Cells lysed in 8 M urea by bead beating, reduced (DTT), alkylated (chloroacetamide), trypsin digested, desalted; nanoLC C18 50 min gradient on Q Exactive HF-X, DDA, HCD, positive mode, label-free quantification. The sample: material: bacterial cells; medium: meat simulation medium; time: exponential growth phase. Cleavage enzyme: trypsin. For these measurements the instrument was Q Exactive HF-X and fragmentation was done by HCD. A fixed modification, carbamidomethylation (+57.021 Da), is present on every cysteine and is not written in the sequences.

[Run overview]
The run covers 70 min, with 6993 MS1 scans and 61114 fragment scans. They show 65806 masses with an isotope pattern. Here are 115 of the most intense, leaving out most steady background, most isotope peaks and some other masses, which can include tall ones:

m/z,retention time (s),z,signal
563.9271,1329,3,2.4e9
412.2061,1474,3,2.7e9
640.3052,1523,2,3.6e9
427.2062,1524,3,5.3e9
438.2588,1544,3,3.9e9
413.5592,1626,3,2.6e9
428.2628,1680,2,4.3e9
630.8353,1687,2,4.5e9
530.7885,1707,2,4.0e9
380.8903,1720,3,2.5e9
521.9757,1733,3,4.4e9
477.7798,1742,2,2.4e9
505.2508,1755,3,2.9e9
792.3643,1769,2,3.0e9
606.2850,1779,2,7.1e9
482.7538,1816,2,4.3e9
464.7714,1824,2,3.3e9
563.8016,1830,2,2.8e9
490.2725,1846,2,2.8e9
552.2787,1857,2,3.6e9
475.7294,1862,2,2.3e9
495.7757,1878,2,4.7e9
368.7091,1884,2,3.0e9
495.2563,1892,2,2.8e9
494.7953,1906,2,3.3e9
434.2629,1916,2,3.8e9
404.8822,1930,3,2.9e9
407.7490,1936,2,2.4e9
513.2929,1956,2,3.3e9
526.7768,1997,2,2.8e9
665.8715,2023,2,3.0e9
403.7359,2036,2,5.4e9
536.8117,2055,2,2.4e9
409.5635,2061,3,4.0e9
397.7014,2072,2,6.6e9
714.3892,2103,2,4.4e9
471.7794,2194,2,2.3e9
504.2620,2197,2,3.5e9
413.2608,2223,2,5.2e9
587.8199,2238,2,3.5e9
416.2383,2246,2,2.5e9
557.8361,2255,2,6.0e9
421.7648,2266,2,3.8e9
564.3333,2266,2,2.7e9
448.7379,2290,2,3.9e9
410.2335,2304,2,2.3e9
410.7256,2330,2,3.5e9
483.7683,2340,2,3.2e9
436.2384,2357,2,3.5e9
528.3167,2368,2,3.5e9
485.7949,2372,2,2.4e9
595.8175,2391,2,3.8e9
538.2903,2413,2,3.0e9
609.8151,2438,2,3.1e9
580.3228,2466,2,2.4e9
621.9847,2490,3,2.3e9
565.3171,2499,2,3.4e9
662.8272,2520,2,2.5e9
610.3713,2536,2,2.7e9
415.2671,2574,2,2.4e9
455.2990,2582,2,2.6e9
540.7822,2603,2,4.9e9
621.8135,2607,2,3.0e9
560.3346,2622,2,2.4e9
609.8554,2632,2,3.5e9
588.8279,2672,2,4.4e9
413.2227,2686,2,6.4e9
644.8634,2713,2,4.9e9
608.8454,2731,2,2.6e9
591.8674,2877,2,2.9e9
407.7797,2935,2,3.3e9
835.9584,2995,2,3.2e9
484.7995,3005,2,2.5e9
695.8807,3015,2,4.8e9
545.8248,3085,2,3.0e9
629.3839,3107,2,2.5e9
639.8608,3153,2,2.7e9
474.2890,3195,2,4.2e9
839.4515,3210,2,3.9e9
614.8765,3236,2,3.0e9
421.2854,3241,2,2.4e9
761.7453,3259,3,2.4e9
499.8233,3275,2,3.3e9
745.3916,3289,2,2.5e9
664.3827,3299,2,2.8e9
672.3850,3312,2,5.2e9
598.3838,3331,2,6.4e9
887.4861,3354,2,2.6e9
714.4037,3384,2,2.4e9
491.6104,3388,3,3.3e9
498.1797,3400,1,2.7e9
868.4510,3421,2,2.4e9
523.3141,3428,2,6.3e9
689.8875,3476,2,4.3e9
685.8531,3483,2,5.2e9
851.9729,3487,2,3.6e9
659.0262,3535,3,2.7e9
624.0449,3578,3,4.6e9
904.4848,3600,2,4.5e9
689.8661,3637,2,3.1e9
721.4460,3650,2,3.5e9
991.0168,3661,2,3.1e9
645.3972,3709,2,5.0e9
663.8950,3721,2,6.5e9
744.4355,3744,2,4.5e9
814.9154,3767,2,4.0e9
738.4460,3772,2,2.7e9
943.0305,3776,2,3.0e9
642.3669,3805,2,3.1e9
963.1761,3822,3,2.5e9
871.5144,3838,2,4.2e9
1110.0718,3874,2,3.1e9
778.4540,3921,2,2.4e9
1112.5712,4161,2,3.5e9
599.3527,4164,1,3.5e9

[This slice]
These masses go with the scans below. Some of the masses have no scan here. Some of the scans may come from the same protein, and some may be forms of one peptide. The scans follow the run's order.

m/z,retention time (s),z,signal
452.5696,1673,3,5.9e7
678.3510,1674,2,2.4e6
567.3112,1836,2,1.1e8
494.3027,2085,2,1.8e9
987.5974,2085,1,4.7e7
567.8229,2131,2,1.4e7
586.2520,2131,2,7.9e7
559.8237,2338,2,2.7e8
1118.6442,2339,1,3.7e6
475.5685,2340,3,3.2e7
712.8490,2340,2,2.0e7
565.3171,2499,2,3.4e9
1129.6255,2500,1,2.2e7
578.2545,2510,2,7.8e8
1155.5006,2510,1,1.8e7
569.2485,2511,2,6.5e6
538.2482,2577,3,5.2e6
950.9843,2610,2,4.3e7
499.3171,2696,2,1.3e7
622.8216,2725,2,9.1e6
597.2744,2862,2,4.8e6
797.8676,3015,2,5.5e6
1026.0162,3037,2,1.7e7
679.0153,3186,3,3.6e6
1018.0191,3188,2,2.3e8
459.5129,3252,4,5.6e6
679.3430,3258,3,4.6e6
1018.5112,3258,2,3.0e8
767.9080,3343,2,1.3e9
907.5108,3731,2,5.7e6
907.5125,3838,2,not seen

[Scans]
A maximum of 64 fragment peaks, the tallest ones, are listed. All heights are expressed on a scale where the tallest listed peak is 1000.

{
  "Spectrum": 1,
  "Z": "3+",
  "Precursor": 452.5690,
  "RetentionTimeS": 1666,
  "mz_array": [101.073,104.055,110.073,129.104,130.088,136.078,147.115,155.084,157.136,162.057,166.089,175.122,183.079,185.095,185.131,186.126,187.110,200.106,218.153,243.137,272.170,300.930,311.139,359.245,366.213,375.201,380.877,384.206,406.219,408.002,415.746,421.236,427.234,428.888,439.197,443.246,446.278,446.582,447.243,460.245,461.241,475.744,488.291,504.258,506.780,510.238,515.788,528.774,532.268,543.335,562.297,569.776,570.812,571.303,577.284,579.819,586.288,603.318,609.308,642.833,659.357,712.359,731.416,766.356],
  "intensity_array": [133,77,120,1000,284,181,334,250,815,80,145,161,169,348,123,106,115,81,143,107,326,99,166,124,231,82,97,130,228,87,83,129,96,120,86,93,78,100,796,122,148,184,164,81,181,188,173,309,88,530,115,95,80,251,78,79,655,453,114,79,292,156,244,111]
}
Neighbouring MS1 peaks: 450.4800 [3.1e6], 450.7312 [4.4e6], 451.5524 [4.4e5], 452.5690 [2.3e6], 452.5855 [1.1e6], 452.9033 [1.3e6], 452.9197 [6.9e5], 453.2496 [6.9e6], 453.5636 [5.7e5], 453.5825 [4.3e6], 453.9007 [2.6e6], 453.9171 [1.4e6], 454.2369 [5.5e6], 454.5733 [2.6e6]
Ions assigned: y1 (147.12), y2 (218.15), y4 (406.22), y8++ (460.25), y9++ (528.77), y10++ (586.29), y11++ (642.83), y11+++ (428.89), b2 (185.13), b8++ (475.74), b9++ (504.26), b10++ (569.78), y1-H2O (129.10), y1-NH3 (130.09), y10-H2O++ (577.28), a2 (157.14), M immonium (104.06), H immonium (110.07)
Match: AIDHLREN(deam)GMAK, highly likely, 90%

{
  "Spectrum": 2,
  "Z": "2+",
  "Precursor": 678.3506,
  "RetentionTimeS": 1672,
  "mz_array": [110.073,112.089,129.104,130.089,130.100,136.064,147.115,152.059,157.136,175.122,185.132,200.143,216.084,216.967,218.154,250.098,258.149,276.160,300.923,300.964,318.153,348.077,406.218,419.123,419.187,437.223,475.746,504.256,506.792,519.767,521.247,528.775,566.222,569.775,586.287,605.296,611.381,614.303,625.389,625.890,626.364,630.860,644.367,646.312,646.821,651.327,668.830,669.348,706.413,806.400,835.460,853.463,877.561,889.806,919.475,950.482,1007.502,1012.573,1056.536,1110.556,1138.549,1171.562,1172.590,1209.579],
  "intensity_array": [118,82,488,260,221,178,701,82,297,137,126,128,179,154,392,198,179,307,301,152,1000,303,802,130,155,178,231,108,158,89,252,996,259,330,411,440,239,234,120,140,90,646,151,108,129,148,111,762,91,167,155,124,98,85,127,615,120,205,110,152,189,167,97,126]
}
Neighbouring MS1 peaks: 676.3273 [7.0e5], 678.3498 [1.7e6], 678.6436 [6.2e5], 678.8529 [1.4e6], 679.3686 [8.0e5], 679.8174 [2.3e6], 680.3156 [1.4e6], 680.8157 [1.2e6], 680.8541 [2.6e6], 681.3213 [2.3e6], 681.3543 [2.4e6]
Same neutral mass as scan 1, at another charge and at about the same time. Shared peaks include that scan's b8++, b9++, b10++, y1, y2, y4, y9++ and y10++.
Ions assigned: y1 (147.12), y2 (218.15), y4 (406.22), y5 (521.25), y7 (806.40), y8 (919.48), y9 (1056.54), y9++ (528.78), y10 (1171.56), y10++ (586.29), b2 (185.13), b4 (437.22), b6 (706.41), b7 (835.46), b8 (950.48), b8++ (475.75), b9 (1007.50), b9++ (504.26), b10 (1138.55), b10++ (569.78), b11 (1209.58), b11++ (605.30), y1-H2O (129.10), y1-NH3 (130.09), y2-H2O (200.14), y9-H2O++ (519.77), a2 (157.14), a10 (1110.56), precursor-H2O++ (669.35), H immonium (110.07), R-NH3 immonium (112.09)
Match: AIDHLREN(deam)GMAK, almost certain, 99%

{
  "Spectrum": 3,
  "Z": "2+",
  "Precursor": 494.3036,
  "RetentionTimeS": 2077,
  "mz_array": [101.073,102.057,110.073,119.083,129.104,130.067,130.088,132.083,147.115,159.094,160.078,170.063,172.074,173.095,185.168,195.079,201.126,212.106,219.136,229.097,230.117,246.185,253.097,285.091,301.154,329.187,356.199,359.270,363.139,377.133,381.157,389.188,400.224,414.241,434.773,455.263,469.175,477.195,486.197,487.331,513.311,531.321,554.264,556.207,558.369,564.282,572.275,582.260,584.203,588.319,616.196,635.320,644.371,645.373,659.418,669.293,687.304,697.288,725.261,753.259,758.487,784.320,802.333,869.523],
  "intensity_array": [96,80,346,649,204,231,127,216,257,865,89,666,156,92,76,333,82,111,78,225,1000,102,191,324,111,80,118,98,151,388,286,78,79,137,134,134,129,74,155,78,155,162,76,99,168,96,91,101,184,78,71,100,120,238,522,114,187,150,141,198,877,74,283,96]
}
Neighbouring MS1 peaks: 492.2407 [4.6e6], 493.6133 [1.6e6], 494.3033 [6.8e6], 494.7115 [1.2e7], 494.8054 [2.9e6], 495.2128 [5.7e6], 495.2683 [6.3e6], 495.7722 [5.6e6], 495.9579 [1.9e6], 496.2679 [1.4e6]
Ions assigned: y1 (147.12), y2 (246.19), y3 (359.27), y4 (487.33), y5 (558.37), y6 (659.42), y7 (758.49), b2 (230.12), b3 (329.19), y1-H2O (129.10), y1-NH3 (130.09), y8-NH3 (869.52), y8-H2O++ (434.77), b2-H2O (212.11), int TAQ (301.15), int QVTA (400.22), int TAQL (414.24), Q immonium (101.07)
Match: TQVTAQLVK, almost certain, 99%
Probable co-eluting peptide: WDDTDHLS (2+), giving y2 (219.14), y3 (356.20), y5 (572.28), y6 (687.30), y7 (802.33)

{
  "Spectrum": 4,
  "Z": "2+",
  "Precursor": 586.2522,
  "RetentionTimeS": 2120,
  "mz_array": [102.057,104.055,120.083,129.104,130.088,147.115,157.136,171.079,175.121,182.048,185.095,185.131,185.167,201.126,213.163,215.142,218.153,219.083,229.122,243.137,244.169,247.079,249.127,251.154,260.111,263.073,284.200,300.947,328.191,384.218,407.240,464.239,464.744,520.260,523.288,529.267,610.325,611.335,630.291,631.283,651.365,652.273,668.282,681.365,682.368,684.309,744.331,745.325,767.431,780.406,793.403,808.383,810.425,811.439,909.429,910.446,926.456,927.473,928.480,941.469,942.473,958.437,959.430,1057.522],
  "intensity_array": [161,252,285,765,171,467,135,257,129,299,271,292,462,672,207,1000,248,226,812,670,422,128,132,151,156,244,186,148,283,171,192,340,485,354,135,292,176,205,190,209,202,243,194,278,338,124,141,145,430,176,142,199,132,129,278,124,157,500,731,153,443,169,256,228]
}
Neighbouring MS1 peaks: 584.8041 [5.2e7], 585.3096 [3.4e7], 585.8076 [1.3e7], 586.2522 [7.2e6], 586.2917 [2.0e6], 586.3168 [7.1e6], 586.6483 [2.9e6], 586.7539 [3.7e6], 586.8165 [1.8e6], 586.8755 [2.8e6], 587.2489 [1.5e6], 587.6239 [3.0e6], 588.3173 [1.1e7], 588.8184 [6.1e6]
Ions assigned: y1 (147.12), y2 (218.15), y8 (808.38), y9 (909.43), b2 (263.07), y1-H2O (129.10), y1-NH3 (130.09), y2-NH3 (201.13), M immonium (104.06)
Match: DM(ox)TGVGMMDAK, more likely than not, 65%; DMTGVGM(ox)MDAK, less likely, 15%; DMTGVGMM(ox)DAK, less likely, 15%

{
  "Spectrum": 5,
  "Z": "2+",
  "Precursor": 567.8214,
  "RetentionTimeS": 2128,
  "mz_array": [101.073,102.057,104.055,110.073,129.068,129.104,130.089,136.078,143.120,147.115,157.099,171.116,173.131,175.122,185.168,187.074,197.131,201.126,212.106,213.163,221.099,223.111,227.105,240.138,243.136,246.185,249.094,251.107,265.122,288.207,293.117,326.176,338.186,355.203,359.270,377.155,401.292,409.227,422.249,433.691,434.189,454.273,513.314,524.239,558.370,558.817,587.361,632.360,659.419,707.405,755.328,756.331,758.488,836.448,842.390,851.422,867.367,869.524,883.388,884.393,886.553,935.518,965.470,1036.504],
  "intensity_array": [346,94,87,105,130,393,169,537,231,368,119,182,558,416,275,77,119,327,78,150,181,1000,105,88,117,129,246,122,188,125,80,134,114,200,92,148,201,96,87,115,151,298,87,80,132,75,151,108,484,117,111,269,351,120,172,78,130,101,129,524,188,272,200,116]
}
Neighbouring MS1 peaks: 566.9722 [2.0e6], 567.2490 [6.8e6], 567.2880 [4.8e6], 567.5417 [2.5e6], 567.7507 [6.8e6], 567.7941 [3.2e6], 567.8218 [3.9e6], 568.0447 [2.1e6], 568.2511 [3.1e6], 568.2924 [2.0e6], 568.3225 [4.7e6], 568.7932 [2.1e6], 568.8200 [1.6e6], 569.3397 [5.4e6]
Relative to scan 3, the neutral mass is about 147.04 Da heavier. The peaks in common include that scan's y1, y2, y3, y5, y6 and y7. Moved by the same mass: that scan's b2 to 377.16 (b3 here).
Ions assigned: y1 (147.12), y2 (246.19), y3 (359.27), y5 (558.37), y6 (659.42), y7 (758.49), y8 (886.55), b2 (249.09), b3 (377.16), y1-H2O (129.10), y1-NH3 (130.09), y8-NH3 (869.52), a2 (221.10), precursor-H2O++ (558.82), Q immonium (101.07), M immonium (104.06)
Match: M(ox)TQVTAQLVK, almost certain, 99%

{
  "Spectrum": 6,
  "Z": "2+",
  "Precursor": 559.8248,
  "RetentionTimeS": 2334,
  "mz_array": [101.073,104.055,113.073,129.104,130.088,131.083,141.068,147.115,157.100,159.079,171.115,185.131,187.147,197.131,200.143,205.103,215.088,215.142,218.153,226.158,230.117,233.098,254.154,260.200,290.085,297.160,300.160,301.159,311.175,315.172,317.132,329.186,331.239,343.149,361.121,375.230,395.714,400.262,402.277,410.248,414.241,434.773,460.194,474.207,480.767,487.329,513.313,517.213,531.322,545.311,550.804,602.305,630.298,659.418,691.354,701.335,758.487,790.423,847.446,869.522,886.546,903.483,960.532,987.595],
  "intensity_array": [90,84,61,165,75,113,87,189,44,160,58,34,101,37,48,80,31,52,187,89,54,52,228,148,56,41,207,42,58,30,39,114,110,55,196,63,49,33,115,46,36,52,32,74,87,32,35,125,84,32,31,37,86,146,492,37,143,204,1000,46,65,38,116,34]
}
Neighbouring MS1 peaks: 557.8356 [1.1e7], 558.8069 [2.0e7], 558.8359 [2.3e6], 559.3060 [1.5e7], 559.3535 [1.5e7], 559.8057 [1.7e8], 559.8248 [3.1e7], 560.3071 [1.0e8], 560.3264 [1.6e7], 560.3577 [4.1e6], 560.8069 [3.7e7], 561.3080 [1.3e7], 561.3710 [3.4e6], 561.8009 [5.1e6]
Compared with scan 5, the neutral mass is about 15.99 Da lighter. Recurring here: scan 5's y1, y6, y7 and y8. Shifted by that mass: that scan's b2 to 233.10.
Ions assigned: y1 (147.12), y4 (487.33), y6 (659.42), y7 (758.49), y8 (886.55), y9 (987.60), b2 (233.10), y1-H2O (129.10), y1-NH3 (130.09), y8-NH3 (869.52), y8-H2O++ (434.77), b2-H2O (215.09), b3-H2O (343.15), a2 (205.10), Q immonium (101.07), M immonium (104.06)
Match: MTQVTAQLVK, almost certain, 98%
Probable co-eluting peptide: GTIGVCEAIAK (2+), giving b2 (159.08), y2 (218.15), b4 (329.19), y3 (331.24), y4 (402.28), y5 (531.32), y6 (691.35), y7 (790.42), y8 (847.45), y9 (960.53)

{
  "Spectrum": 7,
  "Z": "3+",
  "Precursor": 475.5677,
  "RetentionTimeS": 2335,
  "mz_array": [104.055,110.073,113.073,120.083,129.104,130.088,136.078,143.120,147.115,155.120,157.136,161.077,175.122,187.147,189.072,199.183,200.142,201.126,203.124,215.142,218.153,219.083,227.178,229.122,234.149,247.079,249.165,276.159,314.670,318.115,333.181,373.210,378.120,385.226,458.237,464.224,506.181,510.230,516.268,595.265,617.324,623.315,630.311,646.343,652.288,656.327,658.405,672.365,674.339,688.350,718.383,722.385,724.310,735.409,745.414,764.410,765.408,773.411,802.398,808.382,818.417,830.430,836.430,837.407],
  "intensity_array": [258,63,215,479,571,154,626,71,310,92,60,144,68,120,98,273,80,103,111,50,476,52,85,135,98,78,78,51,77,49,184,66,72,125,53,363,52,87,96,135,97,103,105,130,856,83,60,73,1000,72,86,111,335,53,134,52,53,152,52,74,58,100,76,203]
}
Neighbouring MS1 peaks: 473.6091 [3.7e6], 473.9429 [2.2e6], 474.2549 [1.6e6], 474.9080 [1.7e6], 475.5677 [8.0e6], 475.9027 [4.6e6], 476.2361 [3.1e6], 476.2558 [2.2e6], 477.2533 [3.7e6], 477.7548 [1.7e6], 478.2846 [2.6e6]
Ions assigned: y1 (147.12), y2 (218.15), y3 (333.18), y4 (464.22), y5 (595.27), y6 (652.29), y8 (808.38), b3 (385.23), b4 (516.27), b6 (674.34), b7 (773.41), b8 (830.43), y1-H2O (129.10), y1-NH3 (130.09), y2-H2O (200.14), y2-NH3 (201.13), b6-H2O (656.33), a6 (646.34), a7 (745.41), int GM-CO (161.08), int GM (189.07), int DM-CO (219.08), int DM (247.08), int MDA (318.12), int MMD (378.12), M immonium (104.06)
Match: LRDMTGVGMMDAK, almost certain, 99%

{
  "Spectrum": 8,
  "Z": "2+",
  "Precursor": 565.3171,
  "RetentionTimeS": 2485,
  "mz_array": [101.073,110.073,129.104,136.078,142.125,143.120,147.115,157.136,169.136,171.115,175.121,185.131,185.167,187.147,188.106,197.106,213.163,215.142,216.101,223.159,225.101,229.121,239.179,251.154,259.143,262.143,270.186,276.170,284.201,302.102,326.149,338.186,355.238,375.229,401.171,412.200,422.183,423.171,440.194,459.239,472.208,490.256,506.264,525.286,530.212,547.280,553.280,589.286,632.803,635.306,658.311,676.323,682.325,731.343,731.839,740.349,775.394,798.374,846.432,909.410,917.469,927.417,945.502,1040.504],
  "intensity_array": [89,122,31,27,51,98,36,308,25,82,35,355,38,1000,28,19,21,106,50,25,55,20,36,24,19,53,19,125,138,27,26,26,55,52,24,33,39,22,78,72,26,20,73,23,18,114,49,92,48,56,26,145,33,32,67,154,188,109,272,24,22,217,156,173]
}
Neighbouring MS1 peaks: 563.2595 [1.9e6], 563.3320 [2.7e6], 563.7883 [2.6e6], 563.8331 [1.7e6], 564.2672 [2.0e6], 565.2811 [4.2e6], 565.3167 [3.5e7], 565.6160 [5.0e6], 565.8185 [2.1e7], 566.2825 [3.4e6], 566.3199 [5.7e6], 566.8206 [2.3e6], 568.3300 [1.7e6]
Ions assigned: y1 (147.12), y2 (262.14), y3 (375.23), y4 (490.26), y5 (547.28), y6 (676.32), y7 (775.39), y8 (846.43), y9 (945.50), b2 (185.13), b3 (284.20), b4 (355.24), y1-H2O (129.10), y6-H2O (658.31), a2 (157.14), int VAV (270.19), int EGD (302.10), int VEGD (401.17)
Match: ALVAVEGDIDK, almost certain, 99%

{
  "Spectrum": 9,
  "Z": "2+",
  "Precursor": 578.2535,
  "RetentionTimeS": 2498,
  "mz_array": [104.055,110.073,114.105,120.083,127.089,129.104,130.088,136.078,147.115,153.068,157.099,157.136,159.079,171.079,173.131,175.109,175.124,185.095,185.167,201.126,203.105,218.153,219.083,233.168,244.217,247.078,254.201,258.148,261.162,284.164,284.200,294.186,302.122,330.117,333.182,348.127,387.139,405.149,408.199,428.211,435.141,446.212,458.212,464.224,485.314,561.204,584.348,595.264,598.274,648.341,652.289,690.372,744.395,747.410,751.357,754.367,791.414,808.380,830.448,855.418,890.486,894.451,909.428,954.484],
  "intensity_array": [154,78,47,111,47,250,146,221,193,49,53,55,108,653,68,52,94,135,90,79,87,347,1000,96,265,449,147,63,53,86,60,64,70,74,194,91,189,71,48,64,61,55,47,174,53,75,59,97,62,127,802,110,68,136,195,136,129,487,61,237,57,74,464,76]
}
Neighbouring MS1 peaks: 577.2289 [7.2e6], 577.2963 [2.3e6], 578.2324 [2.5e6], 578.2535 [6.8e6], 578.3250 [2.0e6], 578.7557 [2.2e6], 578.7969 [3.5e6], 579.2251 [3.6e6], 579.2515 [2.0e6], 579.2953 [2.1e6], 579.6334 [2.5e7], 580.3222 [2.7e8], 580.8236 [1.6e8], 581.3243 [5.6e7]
Relative to scan 7, this peptide measures about 269.19 Da lighter. Recurring here: scan 7's y1, y2, y3, y4, y5, y6 and y8. Shifted by that mass: scan 7's b4 to 247.08 (b2 here), b6 to 405.15 (b4 here).
Ions assigned: y1 (147.12), y2 (218.15), y3 (333.18), y4 (464.22), y5 (595.26), y6 (652.29), y7 (751.36), y8 (808.38), y9 (909.43), b2 (247.08), b3 (348.13), b4 (405.15), y1-H2O (129.10), y1-NH3 (130.09), y2-NH3 (201.13), y4-H2O (446.21), b3-H2O (330.12), b4-H2O (387.14), a2 (219.08), int GV (157.10), int TG (159.08), int TGV (258.15), int GMMD (435.14), M immonium (104.06)
Match: DMTGVGMMDAK, almost certain, 99%

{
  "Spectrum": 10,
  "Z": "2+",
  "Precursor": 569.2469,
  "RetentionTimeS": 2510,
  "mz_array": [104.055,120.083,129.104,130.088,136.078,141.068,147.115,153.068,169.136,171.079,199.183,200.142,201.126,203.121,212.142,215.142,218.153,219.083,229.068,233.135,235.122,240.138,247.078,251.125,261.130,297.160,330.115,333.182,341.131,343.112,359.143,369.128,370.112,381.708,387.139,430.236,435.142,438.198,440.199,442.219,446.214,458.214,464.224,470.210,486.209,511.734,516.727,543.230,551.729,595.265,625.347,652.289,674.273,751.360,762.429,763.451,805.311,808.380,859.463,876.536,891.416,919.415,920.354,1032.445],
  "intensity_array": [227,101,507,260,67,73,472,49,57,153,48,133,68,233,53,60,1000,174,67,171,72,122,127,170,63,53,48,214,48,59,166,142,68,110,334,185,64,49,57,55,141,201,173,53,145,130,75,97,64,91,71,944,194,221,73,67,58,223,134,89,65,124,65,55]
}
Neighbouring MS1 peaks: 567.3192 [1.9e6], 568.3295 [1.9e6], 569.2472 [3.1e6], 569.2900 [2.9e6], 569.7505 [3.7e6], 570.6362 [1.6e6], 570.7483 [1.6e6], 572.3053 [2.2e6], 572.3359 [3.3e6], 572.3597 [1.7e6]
Compared with scan 9, the neutral mass is about 18.01 Da lighter. The peaks in common include that scan's y1, y2, y3, y4, y5, y6, y7 and y8. Moved by the same mass: that scan's b3 to 330.12, b4 to 387.14, y9 to 891.42.
Ions assigned: y1 (147.12), y2 (218.15), y3 (333.18), y4 (464.22), y5 (595.27), y6 (652.29), y7 (751.36), y8 (808.38), y9 (891.42), y9++ (446.21), y10++ (511.73), b2 (247.08), b3 (330.12), b4 (387.14), b5 (486.21), b6 (543.23), b7 (674.27), b8 (805.31), y1-H2O (129.10), y1-NH3 (130.09), y2-H2O (200.14), y2-NH3 (201.13), b2-H2O (229.07), b4-H2O (369.13), a2 (219.08), a4 (359.14), a5 (458.21), int T(-h2o)G (141.07), int T(-h2o)GV (240.14), int T(-h2o)GVG (297.16), int GMMD (435.14), M immonium (104.06)
Match: DMT(-h2o)GVGMMDAK, highly likely, 90%

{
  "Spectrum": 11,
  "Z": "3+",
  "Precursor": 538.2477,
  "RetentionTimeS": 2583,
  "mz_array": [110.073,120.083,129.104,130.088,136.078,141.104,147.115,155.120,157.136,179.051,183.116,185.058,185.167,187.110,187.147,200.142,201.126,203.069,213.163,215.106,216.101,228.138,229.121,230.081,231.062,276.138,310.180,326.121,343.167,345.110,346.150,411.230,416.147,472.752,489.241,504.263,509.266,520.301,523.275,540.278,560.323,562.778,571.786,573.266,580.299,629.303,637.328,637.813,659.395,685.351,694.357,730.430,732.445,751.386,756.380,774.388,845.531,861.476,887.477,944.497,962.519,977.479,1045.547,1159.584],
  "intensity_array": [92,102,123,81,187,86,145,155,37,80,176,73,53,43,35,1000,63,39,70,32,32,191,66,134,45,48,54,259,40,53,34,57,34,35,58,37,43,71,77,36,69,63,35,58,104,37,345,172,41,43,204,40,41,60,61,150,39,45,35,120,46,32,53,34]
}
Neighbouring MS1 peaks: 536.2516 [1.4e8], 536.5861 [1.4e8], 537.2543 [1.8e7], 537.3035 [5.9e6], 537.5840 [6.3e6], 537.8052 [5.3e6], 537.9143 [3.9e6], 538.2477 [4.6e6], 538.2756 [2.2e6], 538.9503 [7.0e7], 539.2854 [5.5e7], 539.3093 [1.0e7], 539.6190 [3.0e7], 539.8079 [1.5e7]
Ions assigned: y5 (573.27), y9 (977.48), y9++ (489.24), y10++ (562.78), b2 (231.06), b3 (345.11), b4 (416.15), y5-CH4SO (509.27), a2 (203.07), H immonium (110.07), F immonium (120.08), Y immonium (136.08)
Match: DDNAAFGAYLHM(ox)GGR at M+2, more likely than not, 70%; anything else, less likely, 30%

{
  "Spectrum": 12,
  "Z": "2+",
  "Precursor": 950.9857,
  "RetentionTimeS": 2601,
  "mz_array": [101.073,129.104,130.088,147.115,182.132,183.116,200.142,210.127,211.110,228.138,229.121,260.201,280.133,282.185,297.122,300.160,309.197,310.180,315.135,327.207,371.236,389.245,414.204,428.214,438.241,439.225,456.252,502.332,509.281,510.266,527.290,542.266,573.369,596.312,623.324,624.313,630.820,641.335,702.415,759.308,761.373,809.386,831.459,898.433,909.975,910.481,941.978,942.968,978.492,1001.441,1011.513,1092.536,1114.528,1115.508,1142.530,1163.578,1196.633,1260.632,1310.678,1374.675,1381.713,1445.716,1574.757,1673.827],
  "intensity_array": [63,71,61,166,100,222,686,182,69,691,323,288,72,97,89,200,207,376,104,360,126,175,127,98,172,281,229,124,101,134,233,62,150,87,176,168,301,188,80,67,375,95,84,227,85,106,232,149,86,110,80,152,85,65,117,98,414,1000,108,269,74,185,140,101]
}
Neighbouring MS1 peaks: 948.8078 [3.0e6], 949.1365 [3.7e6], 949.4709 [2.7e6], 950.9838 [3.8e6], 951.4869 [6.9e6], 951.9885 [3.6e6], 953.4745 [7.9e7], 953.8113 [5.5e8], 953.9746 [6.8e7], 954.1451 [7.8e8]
Ions assigned: y1 (147.12), y2 (260.20), y3 (389.25), y4 (502.33), y5 (573.37), y6 (702.42), y7 (831.46), y8 (978.49), y9 (1092.54), y10 (1163.58), y11 (1260.63), y11++ (630.82), y12 (1374.68), y13 (1445.72), y14 (1574.76), y15 (1673.83), b2 (228.14), b3 (327.21), b4 (456.25), b5 (527.29), b6 (641.34), y1-H2O (129.10), y1-NH3 (130.09), y3-H2O (371.24), y11-CH4SO (1196.63), y12-CH4SO (1310.68), y13-CH4SO (1381.71), b2-H2O (210.13), b2-NH3 (211.11), b3-H2O (309.20), b3-NH3 (310.18), b4-H2O (438.24), b4-NH3 (439.23), b5-H2O (509.28), b5-NH3 (510.27), b6-H2O (623.32), b6-NH3 (624.31), a1 (101.07), a2 (200.14), precursor-H2O++ (941.98), int VE (229.12), int EAN-H2O (297.12), int VEA (300.16), int EAN (315.14), int VEAN (414.20)
Match: QVVEANPANM(ox)EEALEIK, almost certain, 99%
Probable co-eluting peptide: IGDSDFQEIHPCESLR (2+), giving y6 (761.37), y7 (898.43), y8 (1011.51), b10 (1142.53)

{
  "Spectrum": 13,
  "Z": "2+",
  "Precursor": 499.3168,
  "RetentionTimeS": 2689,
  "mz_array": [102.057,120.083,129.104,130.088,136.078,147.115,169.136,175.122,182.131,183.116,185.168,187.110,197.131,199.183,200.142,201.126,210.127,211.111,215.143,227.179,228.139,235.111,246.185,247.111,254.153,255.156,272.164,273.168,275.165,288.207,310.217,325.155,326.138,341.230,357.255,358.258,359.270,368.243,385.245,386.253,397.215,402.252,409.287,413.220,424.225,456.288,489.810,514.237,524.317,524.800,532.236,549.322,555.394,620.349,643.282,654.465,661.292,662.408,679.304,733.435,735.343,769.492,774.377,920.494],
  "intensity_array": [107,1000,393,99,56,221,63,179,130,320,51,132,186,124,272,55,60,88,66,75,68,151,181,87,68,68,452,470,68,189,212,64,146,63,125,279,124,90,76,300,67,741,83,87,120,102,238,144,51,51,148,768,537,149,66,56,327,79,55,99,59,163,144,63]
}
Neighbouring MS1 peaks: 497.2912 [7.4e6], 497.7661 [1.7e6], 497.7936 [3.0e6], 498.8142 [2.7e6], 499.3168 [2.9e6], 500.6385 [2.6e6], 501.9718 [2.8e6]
Ions assigned: no assignments
Match: no reliable match

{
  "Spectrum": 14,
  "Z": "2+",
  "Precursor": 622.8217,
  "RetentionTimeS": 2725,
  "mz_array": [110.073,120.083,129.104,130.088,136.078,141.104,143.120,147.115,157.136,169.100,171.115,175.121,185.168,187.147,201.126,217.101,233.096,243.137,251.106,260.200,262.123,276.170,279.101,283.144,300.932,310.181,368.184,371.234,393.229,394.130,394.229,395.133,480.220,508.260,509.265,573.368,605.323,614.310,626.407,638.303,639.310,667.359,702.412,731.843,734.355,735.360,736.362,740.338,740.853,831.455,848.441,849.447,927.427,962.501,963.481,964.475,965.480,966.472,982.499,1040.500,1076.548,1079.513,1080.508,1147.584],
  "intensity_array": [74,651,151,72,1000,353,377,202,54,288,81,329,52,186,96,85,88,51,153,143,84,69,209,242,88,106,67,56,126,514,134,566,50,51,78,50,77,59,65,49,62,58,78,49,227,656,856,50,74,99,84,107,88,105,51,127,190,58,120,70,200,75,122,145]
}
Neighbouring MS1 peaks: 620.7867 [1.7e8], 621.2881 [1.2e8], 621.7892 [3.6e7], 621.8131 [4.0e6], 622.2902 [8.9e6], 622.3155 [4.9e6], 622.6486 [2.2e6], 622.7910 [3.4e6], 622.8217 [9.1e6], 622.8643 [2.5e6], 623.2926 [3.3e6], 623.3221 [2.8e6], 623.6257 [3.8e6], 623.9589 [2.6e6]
Against scan 12, the neutral mass is about 656.33 Da lighter. Recurring here: that scan's y1, y2, y5, y6 and y7.
Ions assigned: y1 (147.12), y2 (260.20), y5 (573.37), y6 (702.41), y7 (831.46), y8 (962.50), y9 (1076.55), y10 (1147.58), b2 (169.10), b3 (283.14), y1-H2O (129.10), y1-NH3 (130.09), y3-H2O (371.23), a2 (141.10), precursor-NH3++ (614.31)
Match: PANMEEALEIK, almost certain, 99%

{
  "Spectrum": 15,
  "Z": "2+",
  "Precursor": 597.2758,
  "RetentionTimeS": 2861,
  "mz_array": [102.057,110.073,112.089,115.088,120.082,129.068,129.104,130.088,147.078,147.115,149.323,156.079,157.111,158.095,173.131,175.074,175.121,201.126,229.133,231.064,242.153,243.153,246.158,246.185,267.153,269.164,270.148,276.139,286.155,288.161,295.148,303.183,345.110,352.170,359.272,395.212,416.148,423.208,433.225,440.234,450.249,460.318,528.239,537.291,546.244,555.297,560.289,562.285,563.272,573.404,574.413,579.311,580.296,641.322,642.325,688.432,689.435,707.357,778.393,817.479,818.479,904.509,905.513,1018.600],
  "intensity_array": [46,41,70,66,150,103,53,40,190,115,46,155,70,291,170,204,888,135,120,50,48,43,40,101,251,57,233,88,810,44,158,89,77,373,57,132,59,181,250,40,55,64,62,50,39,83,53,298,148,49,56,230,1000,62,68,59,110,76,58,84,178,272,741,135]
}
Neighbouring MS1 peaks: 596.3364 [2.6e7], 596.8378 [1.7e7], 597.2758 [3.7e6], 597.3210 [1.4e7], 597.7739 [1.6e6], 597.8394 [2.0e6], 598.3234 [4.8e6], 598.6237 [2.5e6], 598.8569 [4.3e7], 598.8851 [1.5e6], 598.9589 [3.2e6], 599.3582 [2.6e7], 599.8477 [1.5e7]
Ions assigned: y1 (156.08), y2 (269.16), y5 (560.29), y6 (707.36), y7 (778.39), b2 (231.06), b3 (345.11), b4 (416.15), H immonium (110.07), F immonium (120.08)
Match: DDNAAFGAYLH, highly likely, 90%

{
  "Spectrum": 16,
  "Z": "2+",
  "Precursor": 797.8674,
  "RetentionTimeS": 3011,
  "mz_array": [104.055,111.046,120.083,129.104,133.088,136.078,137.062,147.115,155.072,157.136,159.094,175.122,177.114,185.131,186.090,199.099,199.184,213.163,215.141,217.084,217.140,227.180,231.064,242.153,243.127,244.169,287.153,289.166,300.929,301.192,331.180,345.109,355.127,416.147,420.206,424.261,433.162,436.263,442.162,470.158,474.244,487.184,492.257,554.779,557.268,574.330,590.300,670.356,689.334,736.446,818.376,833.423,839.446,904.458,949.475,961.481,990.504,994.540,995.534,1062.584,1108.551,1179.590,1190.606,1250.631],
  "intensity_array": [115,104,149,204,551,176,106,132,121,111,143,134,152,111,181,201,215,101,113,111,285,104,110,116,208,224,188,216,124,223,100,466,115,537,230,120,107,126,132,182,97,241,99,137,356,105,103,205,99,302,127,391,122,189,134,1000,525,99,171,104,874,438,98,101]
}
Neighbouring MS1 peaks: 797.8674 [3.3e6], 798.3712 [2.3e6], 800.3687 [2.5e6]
Compared with scan 15, the neutral mass is about 401.18 Da heavier. Shared peaks include that scan's b2, b3 and b4. Shifted by that mass: that scan's y1 to 557.27 (y5 here), y2 to 670.36 (y6 here), y5 to 961.48 (y9 here), y6 to 1108.55 (y10 here), y7 to 1179.59 (y11 here).
Ions assigned: y1 (175.12), y3 (289.17), y4 (420.21), y5 (557.27), y6 (670.36), y7 (833.42), y8 (904.46), y9 (961.48), y10 (1108.55), y10++ (554.78), y11 (1179.59), y11++ (590.30), y12 (1250.63), b2 (231.06), b3 (345.11), b4 (416.15), b5 (487.18), b5-NH3 (470.16), int NA (186.09), M immonium (104.06), F immonium (120.08), Y immonium (136.08)
Match: DDNAAFGAYLHMGGR, almost certain, 99%

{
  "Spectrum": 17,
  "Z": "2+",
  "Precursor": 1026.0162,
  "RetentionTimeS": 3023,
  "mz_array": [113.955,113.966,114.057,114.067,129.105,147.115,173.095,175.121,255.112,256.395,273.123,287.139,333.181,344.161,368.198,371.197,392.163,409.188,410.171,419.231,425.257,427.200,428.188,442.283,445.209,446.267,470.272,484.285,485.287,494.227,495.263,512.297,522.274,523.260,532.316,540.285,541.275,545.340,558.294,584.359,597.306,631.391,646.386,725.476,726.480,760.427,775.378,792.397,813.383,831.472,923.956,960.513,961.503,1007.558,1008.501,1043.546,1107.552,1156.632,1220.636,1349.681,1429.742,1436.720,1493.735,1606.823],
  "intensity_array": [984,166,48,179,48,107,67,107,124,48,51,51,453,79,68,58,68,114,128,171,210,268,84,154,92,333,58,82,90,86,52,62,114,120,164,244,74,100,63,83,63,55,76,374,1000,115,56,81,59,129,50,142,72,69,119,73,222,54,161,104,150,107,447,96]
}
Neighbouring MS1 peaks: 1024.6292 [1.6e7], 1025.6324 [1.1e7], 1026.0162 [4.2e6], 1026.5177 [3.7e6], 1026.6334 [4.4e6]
Ions assigned: y1 (147.12), y3 (333.18), y4 (446.27), y5 (545.34), y6 (646.39), y7 (760.43), y8 (831.47), y9 (960.51), y10 (1107.55), y11 (1220.64), y12 (1349.68), y13 (1436.72), y14 (1493.74), y15 (1606.82), b2 (173.10), b3 (287.14), b4 (344.16), b5 (445.21), b6 (558.29), y1-H2O (129.11), y10-CH4SO (1043.55), y11-CH4SO (1156.63), y14-CH4SO (1429.74), b5-H2O (427.20), b5-NH3 (428.19), b6-H2O (540.29), b7-H2O (597.31), b9-H2O (813.38), int NGT-H2O (255.11), int NGT (273.12)
Match: TANGTIGSEIM(ox)EANTVIGEK, almost certain, 99%

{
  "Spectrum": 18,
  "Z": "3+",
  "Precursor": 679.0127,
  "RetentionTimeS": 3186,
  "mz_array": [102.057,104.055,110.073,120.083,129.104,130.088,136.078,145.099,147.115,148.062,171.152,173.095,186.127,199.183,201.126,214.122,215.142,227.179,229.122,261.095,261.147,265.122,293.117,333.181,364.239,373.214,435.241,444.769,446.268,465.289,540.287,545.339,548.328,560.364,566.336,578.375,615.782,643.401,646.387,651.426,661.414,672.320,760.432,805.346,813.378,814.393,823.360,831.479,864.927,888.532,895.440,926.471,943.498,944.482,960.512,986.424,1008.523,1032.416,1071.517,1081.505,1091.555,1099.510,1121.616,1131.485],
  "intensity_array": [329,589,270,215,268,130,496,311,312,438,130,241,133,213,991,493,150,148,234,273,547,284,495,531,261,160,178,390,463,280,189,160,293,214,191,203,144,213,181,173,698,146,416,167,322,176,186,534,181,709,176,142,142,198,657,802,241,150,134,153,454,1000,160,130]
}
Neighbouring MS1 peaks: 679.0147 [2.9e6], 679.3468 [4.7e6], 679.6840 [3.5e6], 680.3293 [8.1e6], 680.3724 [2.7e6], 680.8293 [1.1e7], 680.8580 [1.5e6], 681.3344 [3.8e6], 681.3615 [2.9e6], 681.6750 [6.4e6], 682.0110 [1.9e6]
Relative to scan 17, the neutral mass is about 16.00 Da lighter. Recurring here: scan 17's b2, y1, y3, y4, y5, y6, y7 and y9. Moved by the same mass: scan 17's y10 to 1091.56.
Ions assigned: y1 (147.12), y3 (333.18), y4 (446.27), y5 (545.34), y6 (646.39), y7 (760.43), y9 (960.51), y10 (1091.56), b2 (173.10), b10 (944.48), y1-H2O (129.10), y1-NH3 (130.09), b6-H2O (540.29), b9-H2O (813.38), b10-H2O (926.47), a2 (145.10), E immonium (102.06), M immonium (104.06)
Match: TANGTIGSEIMEANTVIGEK, highly likely, 90%

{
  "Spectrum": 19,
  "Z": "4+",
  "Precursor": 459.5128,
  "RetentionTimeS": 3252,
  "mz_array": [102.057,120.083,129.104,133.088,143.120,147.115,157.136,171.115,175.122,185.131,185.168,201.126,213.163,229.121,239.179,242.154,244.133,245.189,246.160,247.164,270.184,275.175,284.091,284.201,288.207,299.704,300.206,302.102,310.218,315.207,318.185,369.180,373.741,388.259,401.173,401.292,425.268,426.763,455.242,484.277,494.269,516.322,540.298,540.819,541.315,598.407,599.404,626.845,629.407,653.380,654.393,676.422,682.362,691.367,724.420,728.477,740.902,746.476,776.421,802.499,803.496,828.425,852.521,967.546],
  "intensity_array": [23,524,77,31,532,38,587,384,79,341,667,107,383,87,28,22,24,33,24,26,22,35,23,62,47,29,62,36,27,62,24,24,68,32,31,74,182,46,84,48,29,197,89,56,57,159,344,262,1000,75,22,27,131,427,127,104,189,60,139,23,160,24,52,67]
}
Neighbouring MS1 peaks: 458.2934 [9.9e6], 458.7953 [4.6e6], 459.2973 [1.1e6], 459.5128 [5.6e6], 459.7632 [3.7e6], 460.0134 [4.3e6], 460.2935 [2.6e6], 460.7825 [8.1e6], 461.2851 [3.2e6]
Relative to scan 8, the neutral mass is about 705.40 Da heavier. Shared peaks include scan 8's b2 and b3. Moved by the same mass: scan 8's y1 to 852.52 (y7 here), y2 to 967.55 (y8 here).
Ions assigned: y1 (175.12), y2 (288.21), y3 (425.27), y4 (540.30), y5 (653.38), y6 (724.42), y7 (852.52), y7++ (426.76), y8 (967.55), y8++ (484.28), y9++ (540.82), y11++ (626.85), y12++ (691.37), y13++ (740.90), y13+++ (494.27), y14++ (776.42), b2 (185.13), b3 (284.20), y12-H2O++ (682.36), a2 (157.14), int VAV (270.18), int EGD-H2O (284.09), int EGD (302.10), int VEGD (401.17), E immonium (102.06)
Match: ALVAVEGDIDKAIDHLR, almost certain, 99%

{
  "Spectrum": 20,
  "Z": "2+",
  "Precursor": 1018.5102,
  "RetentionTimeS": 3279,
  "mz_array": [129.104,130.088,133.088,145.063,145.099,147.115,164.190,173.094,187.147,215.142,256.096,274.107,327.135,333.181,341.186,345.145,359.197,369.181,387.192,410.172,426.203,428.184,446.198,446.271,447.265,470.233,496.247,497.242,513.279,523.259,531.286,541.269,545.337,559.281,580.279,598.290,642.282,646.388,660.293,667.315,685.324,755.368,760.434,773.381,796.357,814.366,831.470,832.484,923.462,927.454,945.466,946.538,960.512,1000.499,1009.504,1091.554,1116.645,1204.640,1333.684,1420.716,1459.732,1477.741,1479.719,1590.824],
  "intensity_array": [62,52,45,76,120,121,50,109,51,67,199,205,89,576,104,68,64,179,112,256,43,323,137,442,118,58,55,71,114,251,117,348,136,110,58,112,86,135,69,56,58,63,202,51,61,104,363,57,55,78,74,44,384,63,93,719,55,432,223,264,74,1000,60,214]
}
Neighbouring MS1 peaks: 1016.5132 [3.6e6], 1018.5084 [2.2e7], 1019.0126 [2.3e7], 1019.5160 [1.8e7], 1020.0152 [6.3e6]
Compared with scan 18, this peptide measures about 0.99 Da heavier. Recurring here: scan 18's y1, y3, y4, y5, y6, y7, y9 and y10. Moved by the same mass: scan 18's b10 to 945.47.
Ions assigned: y1 (147.12), y3 (333.18), y4 (446.27), y5 (545.34), y6 (646.39), y7 (760.43), y8 (831.47), y9 (960.51), y10 (1091.55), y11 (1204.64), y12 (1333.68), y13 (1420.72), y14 (1477.74), y15 (1590.82), b2 (173.09), b4 (345.15), b5 (446.20), b6 (559.28), b10 (945.47), y1-H2O (129.10), y1-NH3 (130.09), y14-H2O (1459.73), y18-H2O++ (923.46), b4-H2O (327.14), b5-H2O (428.18), b6-H2O (541.27), b7-H2O (598.29), b8-H2O (685.32), b9-H2O (814.37), b10-H2O (927.45), a2 (145.10), a6 (531.29), precursor-H2O++ (1009.50), int GS (145.06), int TI-CO (187.15), int TI (215.14), int N(deam)GT-H2O (256.10), int N(deam)GT (274.11), int TIGS (359.20), int N(deam)GTI (387.19)
Match: TAN(deam)GTIGSEIMEANTVIGEK, almost certain, 98%

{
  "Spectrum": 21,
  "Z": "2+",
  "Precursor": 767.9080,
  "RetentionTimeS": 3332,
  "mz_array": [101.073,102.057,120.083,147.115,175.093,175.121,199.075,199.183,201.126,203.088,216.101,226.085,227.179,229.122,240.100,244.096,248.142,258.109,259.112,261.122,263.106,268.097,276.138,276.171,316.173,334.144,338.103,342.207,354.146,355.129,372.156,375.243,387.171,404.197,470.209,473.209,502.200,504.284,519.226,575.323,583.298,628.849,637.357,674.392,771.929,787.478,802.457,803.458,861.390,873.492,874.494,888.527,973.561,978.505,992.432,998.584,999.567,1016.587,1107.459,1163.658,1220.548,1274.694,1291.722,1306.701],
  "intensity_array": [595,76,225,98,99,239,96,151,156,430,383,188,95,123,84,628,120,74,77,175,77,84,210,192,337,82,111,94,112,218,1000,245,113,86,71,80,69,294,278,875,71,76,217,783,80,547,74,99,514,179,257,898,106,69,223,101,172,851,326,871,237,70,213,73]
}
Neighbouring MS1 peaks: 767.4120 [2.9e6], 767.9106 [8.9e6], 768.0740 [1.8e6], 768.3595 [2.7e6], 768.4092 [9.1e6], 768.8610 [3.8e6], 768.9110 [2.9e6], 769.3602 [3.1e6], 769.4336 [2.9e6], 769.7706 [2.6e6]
Ions assigned: y1 (175.12), y2 (276.17), y3 (375.24), y4 (504.28), y5 (575.32), y6 (674.39), y7 (787.48), y8 (888.53), y9 (1016.59), y10 (1163.66), y11 (1291.72), b2 (244.10), b3 (372.16), b4 (519.23), y9-H2O (998.58), y9-NH3 (999.57), y11-NH3 (1274.69), y11-H2O++ (637.36), b2-H2O (226.09), b3-H2O (354.15), b3-NH3 (355.13), b4-NH3 (502.20), a2 (216.10), int VT (201.13), int EV (229.12), int QF-CO (248.14), int QF (276.14), int QFQ (404.20), Q immonium (101.07), E immonium (102.06), F immonium (120.08)
Match: NEQFQTLVAEVTR, almost certain, 99%

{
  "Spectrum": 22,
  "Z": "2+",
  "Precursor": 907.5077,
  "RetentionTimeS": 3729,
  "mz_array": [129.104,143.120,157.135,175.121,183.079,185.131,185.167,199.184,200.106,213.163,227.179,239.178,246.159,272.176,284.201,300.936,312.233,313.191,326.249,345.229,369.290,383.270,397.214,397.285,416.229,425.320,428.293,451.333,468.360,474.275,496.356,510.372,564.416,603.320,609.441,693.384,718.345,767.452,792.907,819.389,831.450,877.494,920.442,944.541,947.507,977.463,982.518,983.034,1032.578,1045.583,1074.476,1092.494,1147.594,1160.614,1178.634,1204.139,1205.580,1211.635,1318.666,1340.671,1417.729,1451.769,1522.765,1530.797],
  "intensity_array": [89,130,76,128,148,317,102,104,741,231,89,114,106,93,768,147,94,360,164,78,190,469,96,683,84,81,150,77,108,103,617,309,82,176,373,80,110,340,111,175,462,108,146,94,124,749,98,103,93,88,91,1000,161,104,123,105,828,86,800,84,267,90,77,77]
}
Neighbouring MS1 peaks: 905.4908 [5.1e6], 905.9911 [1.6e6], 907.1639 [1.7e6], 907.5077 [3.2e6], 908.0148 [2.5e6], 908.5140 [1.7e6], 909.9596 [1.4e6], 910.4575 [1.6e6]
Ions assigned: y1 (175.12), y2 (246.16), y3 (345.23), y4 (474.28), y5 (603.32), y6 (718.35), y7 (819.39), y8 (920.44), y9 (977.46), y10 (1092.49), y11 (1205.58), y12 (1318.67), y13 (1417.73), b2 (185.13), b3 (284.20), b4 (397.29), b5 (496.36), b6 (609.44), y10-H2O (1074.48), b14-H2O (1451.77), a2 (157.14), a4 (369.29), a5 (468.36), int VL-CO (185.17), int LL-CO (199.18), int VL (213.16), int LL (227.18), int VLV (312.23), int LVL (326.25), int AVLV (383.27), int VLVL (425.32)
Match: IAVLVLLDGTTDEEVAR, highly likely, 90%

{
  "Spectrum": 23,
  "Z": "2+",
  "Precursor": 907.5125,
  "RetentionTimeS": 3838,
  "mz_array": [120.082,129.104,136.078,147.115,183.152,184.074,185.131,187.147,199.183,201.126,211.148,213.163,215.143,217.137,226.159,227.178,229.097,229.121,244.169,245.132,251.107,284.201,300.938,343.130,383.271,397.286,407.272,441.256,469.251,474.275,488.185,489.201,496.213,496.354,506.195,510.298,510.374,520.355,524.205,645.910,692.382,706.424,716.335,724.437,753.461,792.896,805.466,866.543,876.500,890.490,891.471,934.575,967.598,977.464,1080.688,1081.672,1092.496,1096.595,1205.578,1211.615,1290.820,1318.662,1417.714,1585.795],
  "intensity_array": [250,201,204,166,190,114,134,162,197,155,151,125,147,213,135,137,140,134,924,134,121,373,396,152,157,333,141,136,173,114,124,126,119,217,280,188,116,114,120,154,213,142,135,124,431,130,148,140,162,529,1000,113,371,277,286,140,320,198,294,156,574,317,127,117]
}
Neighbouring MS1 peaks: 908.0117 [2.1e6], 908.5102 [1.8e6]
Same precursor as scan 22, but 2 min later. Shared peaks include scan 22's b3, b4, b5, y4, y9, y10, y11 and y12.
Ions assigned: y4 (474.28), y9 (977.46), y10 (1092.50), y11 (1205.58), y12 (1318.66), b2 (185.13), b3 (284.20), b4 (397.29), b5 (496.35)
Match: IAVLVLLDGTTDEEVAR, almost certain, 99%

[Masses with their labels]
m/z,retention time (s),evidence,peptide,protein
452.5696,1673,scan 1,AIDHLREN(deam)GMAK,tsf
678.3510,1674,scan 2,AIDHLREN(deam)GMAK,tsf
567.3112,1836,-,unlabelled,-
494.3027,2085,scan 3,TQVTAQLVK,tsf
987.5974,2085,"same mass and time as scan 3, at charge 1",TQVTAQLVK,tsf
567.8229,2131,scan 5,M(ox)TQVTAQLVK,tsf
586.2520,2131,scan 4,DM(ox)TGVGMMDAK (site uncertain),tsf
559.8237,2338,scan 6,MTQVTAQLVK,tsf
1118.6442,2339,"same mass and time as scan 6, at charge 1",MTQVTAQLVK,tsf
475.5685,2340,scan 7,LRDMTGVGMMDAK,tsf
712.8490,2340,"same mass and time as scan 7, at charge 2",LRDMTGVGMMDAK,tsf
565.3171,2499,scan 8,ALVAVEGDIDK,tsf
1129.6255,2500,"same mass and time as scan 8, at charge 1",ALVAVEGDIDK,tsf
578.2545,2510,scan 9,DMTGVGMMDAK,tsf
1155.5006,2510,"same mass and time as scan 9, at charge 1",DMTGVGMMDAK,tsf
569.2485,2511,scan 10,DMT(-h2o)GVGMMDAK,tsf
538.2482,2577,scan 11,DDNAAFGAYLHM(ox)GGR at M+2 (uncertain),"tsf, if the peptide is right"
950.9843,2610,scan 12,QVVEANPANM(ox)EEALEIK,tsf
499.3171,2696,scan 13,unlabelled,-
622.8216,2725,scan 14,PANMEEALEIK,tsf
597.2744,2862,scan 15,DDNAAFGAYLH,tsf
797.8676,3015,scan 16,DDNAAFGAYLHMGGR,tsf
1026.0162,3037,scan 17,TANGTIGSEIM(ox)EANTVIGEK,tsf
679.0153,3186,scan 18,TANGTIGSEIMEANTVIGEK,tsf
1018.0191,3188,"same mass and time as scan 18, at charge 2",TANGTIGSEIMEANTVIGEK,tsf
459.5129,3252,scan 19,ALVAVEGDIDKAIDHLR,tsf
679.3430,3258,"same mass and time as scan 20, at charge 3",TAN(deam)GTIGSEIMEANTVIGEK,tsf
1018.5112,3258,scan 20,TAN(deam)GTIGSEIMEANTVIGEK,tsf
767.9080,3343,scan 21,NEQFQTLVAEVTR,tsf
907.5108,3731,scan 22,IAVLVLLDGTTDEEVAR,tsf
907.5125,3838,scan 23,IAVLVLLDGTTDEEVAR,tsf

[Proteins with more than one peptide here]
- Scans 1, 2, 3, 4, 5, 6, 7, 8, 9, 10, 12, 14, 15, 16, 17, 18, 19, 20, 21, 22 and 23: 14 peptides of Elongation factor Ts (tsf, A0A2R8A0E4). These scans cover residues 1-10, 12-24, 26-48, 86-135 and 147-178 of its 293 residues. Scan 11 may belong here too.